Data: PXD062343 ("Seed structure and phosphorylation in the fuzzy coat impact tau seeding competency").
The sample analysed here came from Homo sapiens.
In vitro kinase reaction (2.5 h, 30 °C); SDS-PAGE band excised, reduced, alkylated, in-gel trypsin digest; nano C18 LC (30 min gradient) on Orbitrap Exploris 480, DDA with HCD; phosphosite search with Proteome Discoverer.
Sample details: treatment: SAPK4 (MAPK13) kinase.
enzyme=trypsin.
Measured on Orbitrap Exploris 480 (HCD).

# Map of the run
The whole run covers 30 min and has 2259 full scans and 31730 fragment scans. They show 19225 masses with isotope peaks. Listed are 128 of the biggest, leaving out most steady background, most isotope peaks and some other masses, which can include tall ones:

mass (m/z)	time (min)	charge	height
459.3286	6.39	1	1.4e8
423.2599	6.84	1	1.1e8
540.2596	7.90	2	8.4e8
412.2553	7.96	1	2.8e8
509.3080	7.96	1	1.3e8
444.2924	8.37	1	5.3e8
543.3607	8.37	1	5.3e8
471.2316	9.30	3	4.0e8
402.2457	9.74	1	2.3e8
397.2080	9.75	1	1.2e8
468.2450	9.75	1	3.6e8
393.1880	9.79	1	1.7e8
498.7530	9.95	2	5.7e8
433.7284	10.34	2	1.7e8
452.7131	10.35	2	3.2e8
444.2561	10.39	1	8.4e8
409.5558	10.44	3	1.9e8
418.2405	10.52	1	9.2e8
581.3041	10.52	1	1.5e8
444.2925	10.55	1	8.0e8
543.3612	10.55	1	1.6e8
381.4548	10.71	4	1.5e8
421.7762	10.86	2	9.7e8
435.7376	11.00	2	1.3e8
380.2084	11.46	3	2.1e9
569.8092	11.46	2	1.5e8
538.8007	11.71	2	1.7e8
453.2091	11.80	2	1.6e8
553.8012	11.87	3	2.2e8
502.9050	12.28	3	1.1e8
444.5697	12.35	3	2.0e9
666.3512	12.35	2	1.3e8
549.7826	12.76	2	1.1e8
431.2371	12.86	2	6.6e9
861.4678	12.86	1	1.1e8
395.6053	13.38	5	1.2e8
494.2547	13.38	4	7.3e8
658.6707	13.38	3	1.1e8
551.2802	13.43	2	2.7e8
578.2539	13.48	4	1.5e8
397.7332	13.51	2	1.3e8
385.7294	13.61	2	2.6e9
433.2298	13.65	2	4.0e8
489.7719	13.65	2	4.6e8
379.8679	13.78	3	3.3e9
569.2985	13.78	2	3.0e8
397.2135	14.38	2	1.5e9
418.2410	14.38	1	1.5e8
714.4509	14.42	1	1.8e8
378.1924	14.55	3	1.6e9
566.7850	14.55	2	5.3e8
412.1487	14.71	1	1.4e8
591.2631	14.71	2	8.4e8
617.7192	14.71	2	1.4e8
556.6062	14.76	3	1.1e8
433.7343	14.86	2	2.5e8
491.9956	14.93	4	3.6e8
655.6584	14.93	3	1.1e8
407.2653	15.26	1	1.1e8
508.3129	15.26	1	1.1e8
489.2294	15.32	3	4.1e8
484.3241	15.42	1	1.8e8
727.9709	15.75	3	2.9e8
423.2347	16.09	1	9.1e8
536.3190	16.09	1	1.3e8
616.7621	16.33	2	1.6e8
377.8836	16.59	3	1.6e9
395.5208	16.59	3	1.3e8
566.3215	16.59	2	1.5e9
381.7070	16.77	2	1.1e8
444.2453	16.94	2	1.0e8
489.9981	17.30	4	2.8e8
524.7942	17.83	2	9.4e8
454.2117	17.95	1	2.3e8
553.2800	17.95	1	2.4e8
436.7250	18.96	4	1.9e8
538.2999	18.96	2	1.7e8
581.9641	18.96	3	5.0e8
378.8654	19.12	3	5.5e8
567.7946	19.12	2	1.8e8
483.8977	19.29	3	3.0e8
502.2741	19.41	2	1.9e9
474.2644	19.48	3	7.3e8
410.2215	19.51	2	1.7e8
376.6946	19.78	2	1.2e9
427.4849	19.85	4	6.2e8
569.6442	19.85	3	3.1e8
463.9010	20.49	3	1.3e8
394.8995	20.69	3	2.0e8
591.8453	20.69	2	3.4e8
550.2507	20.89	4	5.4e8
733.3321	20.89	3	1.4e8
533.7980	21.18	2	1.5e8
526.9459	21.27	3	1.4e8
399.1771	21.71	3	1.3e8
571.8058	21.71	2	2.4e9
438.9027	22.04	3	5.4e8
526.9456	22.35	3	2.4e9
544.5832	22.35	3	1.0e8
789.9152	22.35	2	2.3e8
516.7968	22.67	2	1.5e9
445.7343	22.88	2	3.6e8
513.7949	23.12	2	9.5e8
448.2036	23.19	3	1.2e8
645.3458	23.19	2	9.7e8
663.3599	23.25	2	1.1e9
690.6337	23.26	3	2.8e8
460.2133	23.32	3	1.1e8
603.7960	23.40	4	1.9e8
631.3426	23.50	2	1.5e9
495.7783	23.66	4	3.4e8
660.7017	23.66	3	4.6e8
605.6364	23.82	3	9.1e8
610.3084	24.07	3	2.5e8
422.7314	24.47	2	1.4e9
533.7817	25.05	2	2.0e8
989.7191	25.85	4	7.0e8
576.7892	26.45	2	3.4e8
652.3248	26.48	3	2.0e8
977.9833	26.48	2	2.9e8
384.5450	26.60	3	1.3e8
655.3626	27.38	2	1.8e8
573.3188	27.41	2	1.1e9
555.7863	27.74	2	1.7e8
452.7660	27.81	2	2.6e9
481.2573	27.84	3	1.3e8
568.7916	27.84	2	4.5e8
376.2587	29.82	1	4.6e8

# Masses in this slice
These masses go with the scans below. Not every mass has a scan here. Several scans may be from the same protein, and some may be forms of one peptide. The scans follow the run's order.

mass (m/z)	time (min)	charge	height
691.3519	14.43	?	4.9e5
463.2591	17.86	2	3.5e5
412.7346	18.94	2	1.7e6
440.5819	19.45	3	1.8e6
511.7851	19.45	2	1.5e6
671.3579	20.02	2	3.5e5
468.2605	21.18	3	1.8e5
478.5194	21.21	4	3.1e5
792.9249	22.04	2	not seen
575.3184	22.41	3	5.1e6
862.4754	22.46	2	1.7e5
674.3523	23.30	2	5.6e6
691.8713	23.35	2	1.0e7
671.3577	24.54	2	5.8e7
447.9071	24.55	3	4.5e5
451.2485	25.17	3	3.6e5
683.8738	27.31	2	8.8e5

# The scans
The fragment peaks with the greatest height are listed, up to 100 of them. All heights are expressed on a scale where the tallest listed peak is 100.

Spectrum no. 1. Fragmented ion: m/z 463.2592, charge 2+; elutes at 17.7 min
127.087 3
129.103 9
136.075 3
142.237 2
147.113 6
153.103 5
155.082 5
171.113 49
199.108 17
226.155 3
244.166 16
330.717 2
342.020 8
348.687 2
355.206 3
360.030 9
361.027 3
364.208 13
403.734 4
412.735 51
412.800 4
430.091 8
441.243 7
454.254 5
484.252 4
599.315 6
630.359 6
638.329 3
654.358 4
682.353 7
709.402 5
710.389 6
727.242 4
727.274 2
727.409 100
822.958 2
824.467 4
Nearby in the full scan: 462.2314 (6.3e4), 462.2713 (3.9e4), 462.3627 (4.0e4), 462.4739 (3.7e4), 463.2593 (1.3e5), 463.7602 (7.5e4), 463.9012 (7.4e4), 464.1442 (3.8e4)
What it could be:
- TPPTREPK	0.99
Source protein: Microtubule-associated protein tau (MAPT, P10636)
Interpreted peaks: 129.103 = y1-H2O; 147.113 = y1; 171.113 = a2; 199.108 = b2; 226.155 = y2-H2O; 244.166 = y2; 355.206 = y6-H2O(2+); 364.208 = y6(2+); 403.734 = y7-H2O(2+); 412.735 = y7(2+); 454.254 = p-H2O(2+); 484.252 = internal PTRE; 630.359 = y5; 654.358 = a6; 682.353 = b6; 709.402 = y6-H2O; 710.389 = y6-NH3; 727.409 = y6; 824.467 = y7

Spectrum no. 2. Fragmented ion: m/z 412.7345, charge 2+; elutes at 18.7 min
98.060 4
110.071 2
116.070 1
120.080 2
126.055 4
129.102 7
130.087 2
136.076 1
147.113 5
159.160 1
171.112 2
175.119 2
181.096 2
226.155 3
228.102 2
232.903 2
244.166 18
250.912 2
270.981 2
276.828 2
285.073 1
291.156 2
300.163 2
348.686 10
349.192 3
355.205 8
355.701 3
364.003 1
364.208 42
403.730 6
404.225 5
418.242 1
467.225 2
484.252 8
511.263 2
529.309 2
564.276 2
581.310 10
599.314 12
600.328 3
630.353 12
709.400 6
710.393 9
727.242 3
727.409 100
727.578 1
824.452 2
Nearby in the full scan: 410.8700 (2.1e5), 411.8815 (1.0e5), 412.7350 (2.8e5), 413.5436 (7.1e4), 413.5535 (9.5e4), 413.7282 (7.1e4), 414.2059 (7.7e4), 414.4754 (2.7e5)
Relative to scan 1, the neutral mass is about 101.05 Da lighter. The peaks in common include that scan's y1, y2, y5, y6 and y6(2+). Shifted by that mass: that scan's b6 to 581.310 (b5 here).
What it could be:
- PPTREPK	0.99
Source protein: Microtubule-associated protein tau (MAPT, P10636)
Interpreted peaks: 129.102 = y1-H2O; 130.087 = y1-NH3; 147.113 = y1; 226.155 = y2-H2O; 244.166 = y2; 291.156 = b5(2+); 355.205 = y6-H2O(2+); 364.208 = y6(2+); 403.730 = p-H2O(2+); 404.225 = p-NH3(2+); 484.252 = internal PTRE; 529.309 = y4; 564.276 = b5-NH3; 581.310 = b5; 630.353 = y5; 709.400 = y6-H2O; 727.409 = y6

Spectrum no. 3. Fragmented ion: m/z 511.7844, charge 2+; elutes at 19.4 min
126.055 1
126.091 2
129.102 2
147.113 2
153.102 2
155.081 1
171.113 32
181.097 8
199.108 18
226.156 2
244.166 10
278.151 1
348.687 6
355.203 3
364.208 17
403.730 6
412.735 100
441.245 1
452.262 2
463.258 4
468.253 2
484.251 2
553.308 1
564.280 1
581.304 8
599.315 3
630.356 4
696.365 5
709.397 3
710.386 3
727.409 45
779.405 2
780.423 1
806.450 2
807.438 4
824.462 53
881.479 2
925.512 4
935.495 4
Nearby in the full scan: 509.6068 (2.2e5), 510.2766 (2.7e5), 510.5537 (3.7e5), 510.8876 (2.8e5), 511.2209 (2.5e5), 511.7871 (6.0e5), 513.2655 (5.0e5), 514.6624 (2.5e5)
Compared with scan 1, the neutral mass is about 97.05 Da heavier. Recurring here: that scan's y1, y2, y5, y6, y6(2+), y7 and y7(2+). Shifted by that mass: that scan's b6 to 779.405 (b7 here).
What it could be:
- PTPPTREPK	0.99
Source protein: Microtubule-associated protein tau (MAPT, P10636)
Interpreted peaks: 129.102 = y1-H2O; 147.113 = y1; 171.113 = a2; 181.097 = b2-H2O; 199.108 = b2; 226.156 = y2-H2O; 244.166 = y2; 278.151 = b3-H2O; 364.208 = y6(2+); 403.730 = y7-H2O(2+); 412.735 = y7(2+); 452.262 = internal PPTR; 463.258 = y8(2+); 484.251 = internal PTRE; 581.304 = internal PPTRE; 630.356 = y5; 709.397 = y6-H2O; 710.386 = y6-NH3; 727.409 = y6; 779.405 = b7; 806.450 = y7-H2O; 807.438 = y7-NH3; 824.462 = y7; 925.512 = y8

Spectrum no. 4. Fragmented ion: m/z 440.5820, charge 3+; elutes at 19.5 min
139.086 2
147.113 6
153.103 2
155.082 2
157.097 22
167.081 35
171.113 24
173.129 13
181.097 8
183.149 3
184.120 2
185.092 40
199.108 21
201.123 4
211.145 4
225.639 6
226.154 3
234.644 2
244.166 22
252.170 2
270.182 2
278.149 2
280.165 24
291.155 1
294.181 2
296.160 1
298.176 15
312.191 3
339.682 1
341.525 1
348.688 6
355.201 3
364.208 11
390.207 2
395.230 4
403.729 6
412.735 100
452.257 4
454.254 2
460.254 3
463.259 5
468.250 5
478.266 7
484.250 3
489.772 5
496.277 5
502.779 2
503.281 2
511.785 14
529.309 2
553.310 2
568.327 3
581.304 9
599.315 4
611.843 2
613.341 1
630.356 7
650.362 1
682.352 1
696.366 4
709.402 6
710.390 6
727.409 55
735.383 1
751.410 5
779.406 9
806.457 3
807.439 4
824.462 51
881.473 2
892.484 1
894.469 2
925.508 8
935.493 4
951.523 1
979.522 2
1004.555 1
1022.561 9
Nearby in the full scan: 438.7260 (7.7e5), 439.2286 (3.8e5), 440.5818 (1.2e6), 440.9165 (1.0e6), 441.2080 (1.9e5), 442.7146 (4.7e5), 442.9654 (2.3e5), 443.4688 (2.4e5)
Against scan 3, this peptide measures about 297.17 Da heavier. The two peak together, so the shorter may have broken off the longer in the ion source. Recurring here: that scan's y2, y5, y6, y6(2+), y7, y7(2+), y8 and y8(2+). Moved by the same mass: that scan's b2 to 496.277 (b5 here).
What it could be:
- PSLPTPPTREPK	0.99
Source protein: Microtubule-associated protein tau (MAPT, P10636)
Interpreted peaks: 147.113 = y1; 157.097 = a2; 167.081 = b2-H2O; 171.113 = internal PT-CO; 173.129 = internal SL-CO; 181.097 = internal PT-H2O; 183.149 = internal LP-CO; 185.092 = b2; 199.108 = internal PT; 201.123 = internal SL; 211.145 = internal LP; 226.154 = y2-H2O; 244.166 = y2; 270.182 = a3; 278.149 = internal PTP-H2O; 280.165 = b3-H2O; 294.181 = internal LPT-H2O; 296.160 = internal PTP; 298.176 = b3; 312.191 = internal LPT; 341.525 = y9(3+); 355.201 = y3-H2O; 364.208 = y6(2+); 395.230 = b4; 403.729 = y7-H2O(2+); 412.735 = y7(2+); 454.254 = y8-H2O(2+); 463.259 = y8(2+); 478.266 = b5-H2O; 484.250 = internal PTRE; 496.277 = b5; 502.779 = y9-H2O(2+); 503.281 = y9-H2O(2+) isotope; 511.785 = y9(2+); 529.309 = y4; 568.327 = y10(2+); 581.304 = internal PPTRE; 611.843 = y11(2+); 630.356 = y5; 650.362 = internal PTPPTR; 709.402 = y6-H2O; 710.390 = y6-NH3; 727.409 = y6; 806.457 = y7-H2O; 807.439 = y7-NH3; 824.462 = y7; 925.508 = y8; 1004.555 = y9-H2O; 1022.561 = y9

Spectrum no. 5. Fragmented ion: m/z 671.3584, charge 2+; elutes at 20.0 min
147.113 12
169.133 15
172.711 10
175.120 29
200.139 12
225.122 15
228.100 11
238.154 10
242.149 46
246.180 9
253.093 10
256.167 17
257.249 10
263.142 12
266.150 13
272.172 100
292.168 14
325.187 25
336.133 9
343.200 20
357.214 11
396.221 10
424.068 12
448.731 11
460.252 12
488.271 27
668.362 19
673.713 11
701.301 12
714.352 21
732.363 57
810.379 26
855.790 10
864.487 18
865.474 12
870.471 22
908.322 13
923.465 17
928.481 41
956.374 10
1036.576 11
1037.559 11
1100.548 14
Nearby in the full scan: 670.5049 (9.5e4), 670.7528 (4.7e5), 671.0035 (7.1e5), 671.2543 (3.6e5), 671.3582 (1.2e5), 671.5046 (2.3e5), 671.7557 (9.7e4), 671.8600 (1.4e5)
What it could be:
- LQTAPVPM(ox)P(ox)DLK	0.65
- LQTAPVP(ox)MP(ox)DLK	0.05
Too few site-determining ions to place the modification firmly.
Source protein: Microtubule-associated protein tau (MAPT, P10636), if the peptide is right
Interpreted peaks, assuming the first: 147.113 = y1; 225.122 = b2-NH3; 242.149 = b2; 325.187 = b3-H2O; 343.200 = b3; 357.214 = y3-H2O; 396.221 = b4-H2O; 488.271 = y4; 668.362 = y6-CH4SO; 714.352 = y6-H2O; 732.363 = y6; 864.487 = y8-CH4SO; 928.481 = y8; 1100.548 = y10

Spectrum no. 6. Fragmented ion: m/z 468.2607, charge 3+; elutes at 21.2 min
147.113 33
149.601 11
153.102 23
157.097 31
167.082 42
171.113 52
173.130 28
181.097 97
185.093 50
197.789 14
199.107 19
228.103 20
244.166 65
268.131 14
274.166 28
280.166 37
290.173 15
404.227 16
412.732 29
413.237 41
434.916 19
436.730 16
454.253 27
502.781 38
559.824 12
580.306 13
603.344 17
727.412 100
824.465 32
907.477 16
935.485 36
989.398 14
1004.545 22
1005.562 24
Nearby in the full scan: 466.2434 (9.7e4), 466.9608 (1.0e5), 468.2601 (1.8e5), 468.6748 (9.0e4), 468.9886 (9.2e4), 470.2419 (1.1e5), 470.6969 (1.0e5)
Compared with scan 4, the neutral mass is about 83.04 Da heavier. Shared peaks include scan 4's y1, y2, y6, y7 and y7(2+).
What it could be:
- TPSLPT(-h2o)PPTREPK	0.90
Source protein: Microtubule-associated protein tau (MAPT, P10636)
Interpreted peaks: 147.113 = y1; 157.097 = internal PS-CO; 167.082 = internal PS-H2O; 171.113 = a2; 181.097 = b2-H2O; 185.093 = internal PS; 199.107 = b2; 244.166 = y2; 268.131 = b3-H2O; 404.227 = y7-NH3(2+); 412.732 = y7(2+); 454.253 = y8(2+); 502.781 = y9(2+); 580.306 = b11(2+); 727.412 = y6; 824.465 = y7; 1004.545 = y9

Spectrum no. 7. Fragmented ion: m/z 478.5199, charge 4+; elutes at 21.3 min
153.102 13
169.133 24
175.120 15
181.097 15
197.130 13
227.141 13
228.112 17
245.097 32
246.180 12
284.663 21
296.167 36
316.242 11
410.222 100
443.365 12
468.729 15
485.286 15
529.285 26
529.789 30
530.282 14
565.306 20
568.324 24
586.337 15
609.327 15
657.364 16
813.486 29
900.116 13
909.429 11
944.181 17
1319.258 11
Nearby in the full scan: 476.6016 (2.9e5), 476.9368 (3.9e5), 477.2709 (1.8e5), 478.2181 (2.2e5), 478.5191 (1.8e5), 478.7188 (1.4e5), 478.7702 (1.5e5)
What it could be:
- SRLQTAPVPM(ox)PDLKNVK as its M+1 isotope	0.85
- SRLQTAPVP(ox)MPDLKNVK as its M+1 isotope	0.05
Too few site-determining ions to place the modification firmly.
Source protein: Microtubule-associated protein tau (MAPT, P10636)
Interpreted peaks, assuming the first: 246.180 = y2; 284.663 = b5-H2O(2+); 485.286 = b4; 529.285 = y9(2+); 529.789 = y9(2+) isotope; 568.324 = b5-H2O; 586.337 = b5; 657.364 = b6; 813.486 = y7

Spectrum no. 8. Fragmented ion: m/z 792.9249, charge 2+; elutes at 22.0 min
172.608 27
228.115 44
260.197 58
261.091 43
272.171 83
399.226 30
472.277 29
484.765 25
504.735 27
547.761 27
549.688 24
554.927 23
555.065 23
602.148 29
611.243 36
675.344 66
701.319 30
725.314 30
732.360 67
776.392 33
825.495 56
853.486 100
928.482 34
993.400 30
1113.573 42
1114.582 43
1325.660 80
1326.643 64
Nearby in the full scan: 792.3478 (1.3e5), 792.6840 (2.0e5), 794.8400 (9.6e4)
What it could be:
- SRLQTAPVP(ox)M(ox)PDLK	0.40
Source protein: Microtubule-associated protein tau (MAPT, P10636), if the peptide is right
Interpreted peaks: 260.197 = y2; 472.277 = y4; 732.360 = y6; 825.495 = a8; 853.486 = b8; 928.482 = y8; 1113.573 = b10; 1114.582 = b10 isotope; 1325.660 = b12

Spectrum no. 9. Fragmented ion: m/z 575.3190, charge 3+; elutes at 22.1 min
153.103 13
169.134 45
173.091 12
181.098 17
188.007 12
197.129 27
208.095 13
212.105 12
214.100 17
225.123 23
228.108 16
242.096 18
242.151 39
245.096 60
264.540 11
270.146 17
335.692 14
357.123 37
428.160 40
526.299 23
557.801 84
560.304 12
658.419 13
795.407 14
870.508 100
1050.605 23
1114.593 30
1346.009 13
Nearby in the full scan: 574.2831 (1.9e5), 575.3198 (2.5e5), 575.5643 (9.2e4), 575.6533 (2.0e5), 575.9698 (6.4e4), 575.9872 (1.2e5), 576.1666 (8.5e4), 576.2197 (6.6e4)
What it could be:
- LQTAPVPM(ox)PDLK(cam)NVK	0.25
- LQTAPVPM(ox)PDLKNVK(cam)	0.05
- LQTAPVPM(ox)PD(cam)LKNVK	0.05
Too few site-determining ions to place the modification firmly.
Source protein: Microtubule-associated protein tau (MAPT, P10636), if the peptide is right
Interpreted peaks, assuming the first: 225.123 = b2-NH3; 242.151 = b2; 270.146 = internal TAP; 557.801 = y9(2+); 658.419 = y5; 870.508 = y7; 1114.593 = y9

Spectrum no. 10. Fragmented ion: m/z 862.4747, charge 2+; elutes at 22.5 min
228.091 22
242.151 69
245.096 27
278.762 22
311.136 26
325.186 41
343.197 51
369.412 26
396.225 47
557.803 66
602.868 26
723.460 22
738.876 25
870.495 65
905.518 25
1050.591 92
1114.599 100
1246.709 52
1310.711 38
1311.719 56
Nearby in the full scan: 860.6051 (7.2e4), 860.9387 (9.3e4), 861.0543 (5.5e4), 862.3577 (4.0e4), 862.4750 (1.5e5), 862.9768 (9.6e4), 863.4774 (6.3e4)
What it could be:
- LQTAPVPM(ox)PD(cam)LKNVK	0.20
- LQTAPVPM(ox)PDLK(cam)NVK	0.15
Too few site-determining ions to place the modification firmly.
Source protein: Microtubule-associated protein tau (MAPT, P10636), if the peptide is right
Interpreted peaks, assuming the first: 242.151 = b2; 245.096 = internal PM(ox); 325.186 = b3-H2O; 343.197 = b3; 396.225 = b4-H2O; 557.803 = y9(2+); 870.495 = y7; 1050.591 = y9-CH4SO; 1114.599 = y9; 1246.709 = y11-CH4SO; 1310.711 = y11; 1311.719 = y11 isotope

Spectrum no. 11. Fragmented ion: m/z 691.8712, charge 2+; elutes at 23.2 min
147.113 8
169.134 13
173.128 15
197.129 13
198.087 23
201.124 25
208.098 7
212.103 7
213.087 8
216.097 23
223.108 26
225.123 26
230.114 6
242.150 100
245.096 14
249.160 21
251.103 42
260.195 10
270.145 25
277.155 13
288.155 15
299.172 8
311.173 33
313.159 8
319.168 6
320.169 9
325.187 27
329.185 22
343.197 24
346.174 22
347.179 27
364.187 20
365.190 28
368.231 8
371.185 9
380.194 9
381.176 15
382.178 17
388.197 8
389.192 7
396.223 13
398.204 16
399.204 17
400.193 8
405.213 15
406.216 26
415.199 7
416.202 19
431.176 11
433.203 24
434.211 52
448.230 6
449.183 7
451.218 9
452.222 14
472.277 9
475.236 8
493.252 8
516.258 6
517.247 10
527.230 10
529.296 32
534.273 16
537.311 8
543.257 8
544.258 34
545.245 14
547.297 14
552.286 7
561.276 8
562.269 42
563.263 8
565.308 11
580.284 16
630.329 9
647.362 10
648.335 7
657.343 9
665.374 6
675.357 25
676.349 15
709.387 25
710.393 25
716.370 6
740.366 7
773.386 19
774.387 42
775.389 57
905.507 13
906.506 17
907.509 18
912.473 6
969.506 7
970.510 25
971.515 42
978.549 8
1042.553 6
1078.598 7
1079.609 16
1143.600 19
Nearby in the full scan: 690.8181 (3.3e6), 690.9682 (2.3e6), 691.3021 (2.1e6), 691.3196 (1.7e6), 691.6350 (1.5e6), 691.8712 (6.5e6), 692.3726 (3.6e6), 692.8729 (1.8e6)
What it could be:
- LQTAPVPM(ox)PD(cam)LK	0.70
Source protein: Microtubule-associated protein tau (MAPT, P10636), if the peptide is right
Interpreted peaks: 147.113 = y1; 225.123 = b2-NH3; 242.150 = b2; 260.195 = y2; 325.187 = b3-H2O; 343.197 = b3; 396.223 = b4-H2O; 529.296 = y4; 709.387 = y6-CH4SO; 773.386 = y6; 905.507 = y8-CH4SO; 969.506 = y8

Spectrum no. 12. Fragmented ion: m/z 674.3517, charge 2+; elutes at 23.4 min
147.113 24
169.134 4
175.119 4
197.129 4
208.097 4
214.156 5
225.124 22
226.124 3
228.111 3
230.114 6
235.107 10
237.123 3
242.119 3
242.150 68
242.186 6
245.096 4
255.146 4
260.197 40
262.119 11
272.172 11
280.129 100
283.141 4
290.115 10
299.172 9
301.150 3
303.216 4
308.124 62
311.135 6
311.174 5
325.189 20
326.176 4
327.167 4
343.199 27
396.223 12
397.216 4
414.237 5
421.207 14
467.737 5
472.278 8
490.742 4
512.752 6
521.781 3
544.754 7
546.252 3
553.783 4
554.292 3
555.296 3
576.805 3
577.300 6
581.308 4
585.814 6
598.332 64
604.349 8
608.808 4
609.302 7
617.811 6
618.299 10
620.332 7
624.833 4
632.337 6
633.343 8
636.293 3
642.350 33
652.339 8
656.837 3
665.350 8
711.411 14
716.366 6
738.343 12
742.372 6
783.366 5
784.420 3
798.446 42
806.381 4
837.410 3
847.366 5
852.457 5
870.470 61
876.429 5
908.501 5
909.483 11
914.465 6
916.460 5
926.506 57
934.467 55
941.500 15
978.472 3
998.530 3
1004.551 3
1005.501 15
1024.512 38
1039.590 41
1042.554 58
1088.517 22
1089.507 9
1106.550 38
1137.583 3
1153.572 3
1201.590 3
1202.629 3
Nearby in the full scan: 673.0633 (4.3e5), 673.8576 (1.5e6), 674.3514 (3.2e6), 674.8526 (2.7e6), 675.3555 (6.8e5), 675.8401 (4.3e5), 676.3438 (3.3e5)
What it could be: unknown

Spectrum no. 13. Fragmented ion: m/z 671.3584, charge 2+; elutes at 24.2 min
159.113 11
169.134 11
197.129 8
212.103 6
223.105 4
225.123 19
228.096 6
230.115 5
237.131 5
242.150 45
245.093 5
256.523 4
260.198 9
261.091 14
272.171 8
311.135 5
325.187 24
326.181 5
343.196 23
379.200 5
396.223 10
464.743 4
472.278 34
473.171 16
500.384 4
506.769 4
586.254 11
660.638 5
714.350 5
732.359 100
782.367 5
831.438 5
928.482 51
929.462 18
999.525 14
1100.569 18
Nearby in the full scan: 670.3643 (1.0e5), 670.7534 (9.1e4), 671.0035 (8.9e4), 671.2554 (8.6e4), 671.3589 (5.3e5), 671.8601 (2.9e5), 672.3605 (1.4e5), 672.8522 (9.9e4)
What it could be:
- LQTAPVP(ox)M(ox)PDLK	0.75
Source protein: Microtubule-associated protein tau (MAPT, P10636), if the peptide is right
Interpreted peaks: 169.134 = internal PV-CO; 197.129 = internal PV; 212.103 = internal QT-H2O; 225.123 = b2-NH3; 230.115 = internal QT; 242.150 = b2; 260.198 = y2; 261.091 = internal P(ox)M(ox); 325.187 = b3-H2O; 343.196 = b3; 396.223 = b4-H2O; 464.743 = y8(2+); 472.278 = y4; 473.171 = internal P(ox)M(ox)PD; 586.254 = internal P(ox)M(ox)PDL; 714.350 = y6-H2O; 732.359 = y6; 831.438 = y7; 928.482 = y8; 999.525 = y9; 1100.569 = y10

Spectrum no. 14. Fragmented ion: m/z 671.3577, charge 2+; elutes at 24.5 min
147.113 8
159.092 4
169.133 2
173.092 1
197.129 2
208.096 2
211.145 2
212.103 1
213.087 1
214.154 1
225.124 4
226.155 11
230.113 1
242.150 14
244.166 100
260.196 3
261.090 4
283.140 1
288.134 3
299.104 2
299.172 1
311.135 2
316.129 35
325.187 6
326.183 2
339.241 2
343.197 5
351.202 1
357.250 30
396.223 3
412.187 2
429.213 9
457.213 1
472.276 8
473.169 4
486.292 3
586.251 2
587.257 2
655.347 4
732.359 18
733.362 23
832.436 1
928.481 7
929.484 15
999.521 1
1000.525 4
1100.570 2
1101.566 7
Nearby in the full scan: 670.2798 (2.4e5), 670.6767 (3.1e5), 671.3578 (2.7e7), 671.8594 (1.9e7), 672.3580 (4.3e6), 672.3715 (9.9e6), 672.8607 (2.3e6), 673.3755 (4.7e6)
What it could be:
- LQTAPVPM(diox)PDLK	0.85
Source protein: Microtubule-associated protein tau (MAPT, P10636)
Interpreted peaks: 147.113 = y1; 214.154 = a2; 225.124 = b2-NH3; 242.150 = b2; 260.196 = y2; 325.187 = b3-H2O; 343.197 = b3; 396.223 = b4-H2O; 457.213 = internal PVPM(diox); 472.276 = y4; 473.169 = internal PM(diox)PD; 586.251 = internal PM(diox)PDL; 732.359 = y6; 928.481 = y8; 999.521 = y9; 1100.570 = y10

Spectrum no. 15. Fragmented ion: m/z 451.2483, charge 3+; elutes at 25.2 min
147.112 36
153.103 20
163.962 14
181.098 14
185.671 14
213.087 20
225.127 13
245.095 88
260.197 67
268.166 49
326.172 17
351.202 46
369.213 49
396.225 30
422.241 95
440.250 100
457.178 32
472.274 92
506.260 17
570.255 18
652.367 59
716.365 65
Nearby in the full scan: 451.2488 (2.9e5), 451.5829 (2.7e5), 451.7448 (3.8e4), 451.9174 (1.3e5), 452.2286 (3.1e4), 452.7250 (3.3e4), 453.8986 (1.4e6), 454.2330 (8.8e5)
Compared with scan 14, this peptide measures about 10.02 Da heavier. Shared peaks include that scan's y1, y2 and y4.
What it could be:
- (+26)-LQTAPVPM(ox)PDLK	0.80
- (+26)-LQTAPVP(ox)MPDLK	0.05
Too few site-determining ions to place the modification firmly.
Source protein: Microtubule-associated protein tau (MAPT, P10636)
Interpreted peaks, assuming the first: 147.112 = y1; 213.087 = internal PD; 245.095 = internal PM(ox); 260.197 = y2; 268.166 = b2; 326.172 = internal PDL; 351.202 = b3-H2O; 369.213 = b3; 422.241 = b4-H2O; 440.250 = b4; 472.274 = y4; 570.255 = internal PM(ox)PDL; 652.367 = y6-CH4SO; 716.365 = y6

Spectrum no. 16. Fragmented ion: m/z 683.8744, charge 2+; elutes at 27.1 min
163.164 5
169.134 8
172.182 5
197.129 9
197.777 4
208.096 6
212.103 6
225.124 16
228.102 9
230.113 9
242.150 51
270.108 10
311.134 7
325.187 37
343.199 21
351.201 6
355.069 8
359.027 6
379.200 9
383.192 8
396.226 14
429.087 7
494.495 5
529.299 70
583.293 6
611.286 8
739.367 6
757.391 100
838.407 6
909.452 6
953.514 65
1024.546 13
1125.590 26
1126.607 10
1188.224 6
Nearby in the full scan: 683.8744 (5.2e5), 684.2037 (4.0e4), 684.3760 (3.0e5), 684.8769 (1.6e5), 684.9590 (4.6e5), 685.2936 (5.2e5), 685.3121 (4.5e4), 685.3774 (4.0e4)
What it could be:
- LQTAPVPMPD(cam)LK	0.35
Source protein: Microtubule-associated protein tau (MAPT, P10636), if the peptide is right
Interpreted peaks: 169.134 = internal PV-CO; 197.129 = internal PV; 212.103 = internal QT-H2O; 225.124 = b2-NH3; 230.113 = internal QT; 242.150 = b2; 270.108 = internal PD(cam); 325.187 = b3-H2O; 343.199 = b3; 379.200 = y6(2+); 383.192 = internal PD(cam)L; 396.226 = b4-H2O; 529.299 = y4; 611.286 = internal PMPD(cam)L; 757.391 = y6; 953.514 = y8; 1024.546 = y9; 1125.590 = y10

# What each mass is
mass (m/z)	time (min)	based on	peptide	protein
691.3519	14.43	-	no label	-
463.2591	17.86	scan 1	TPPTREPK	MAPT
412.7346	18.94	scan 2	PPTREPK	MAPT
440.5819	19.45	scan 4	PSLPTPPTREPK	MAPT
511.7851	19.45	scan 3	PTPPTREPK	MAPT
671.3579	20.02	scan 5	LQTAPVPM(ox)P(ox)DLK (uncertain)	MAPT, if the peptide is right
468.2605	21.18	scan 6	TPSLPT(-h2o)PPTREPK	MAPT
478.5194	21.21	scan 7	SRLQTAPVPM(ox)PDLKNVK as its M+1 isotope (site uncertain)	MAPT
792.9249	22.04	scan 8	SRLQTAPVP(ox)M(ox)PDLK (only a guess)	MAPT, if the peptide is right
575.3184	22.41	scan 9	LQTAPVPM(ox)PDLK(cam)NVK (only a guess)	MAPT, if the peptide is right
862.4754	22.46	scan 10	LQTAPVPM(ox)PD(cam)LKNVK (only a guess)	MAPT, if the peptide is right
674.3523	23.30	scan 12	no label	-
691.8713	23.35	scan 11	LQTAPVPM(ox)PD(cam)LK (uncertain)	MAPT, if the peptide is right
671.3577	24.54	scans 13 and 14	LQTAPVPM(diox)PDLK	MAPT
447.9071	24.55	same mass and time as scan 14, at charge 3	LQTAPVPM(diox)PDLK	MAPT
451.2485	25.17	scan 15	(+26)-LQTAPVPM(ox)PDLK (site uncertain)	MAPT
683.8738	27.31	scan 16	LQTAPVPMPD(cam)LK (only a guess)	MAPT, if the peptide is right

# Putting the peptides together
- Scans 1, 2, 3, 4, 6, 7, 14 and 15: 7 peptides of Microtubule-associated protein tau (MAPT, P10636). These scans cover residues 529-541 and 558-574 of its 758 residues. Scans 5, 8, 9, 10, 11, 13 and 16 may belong here too.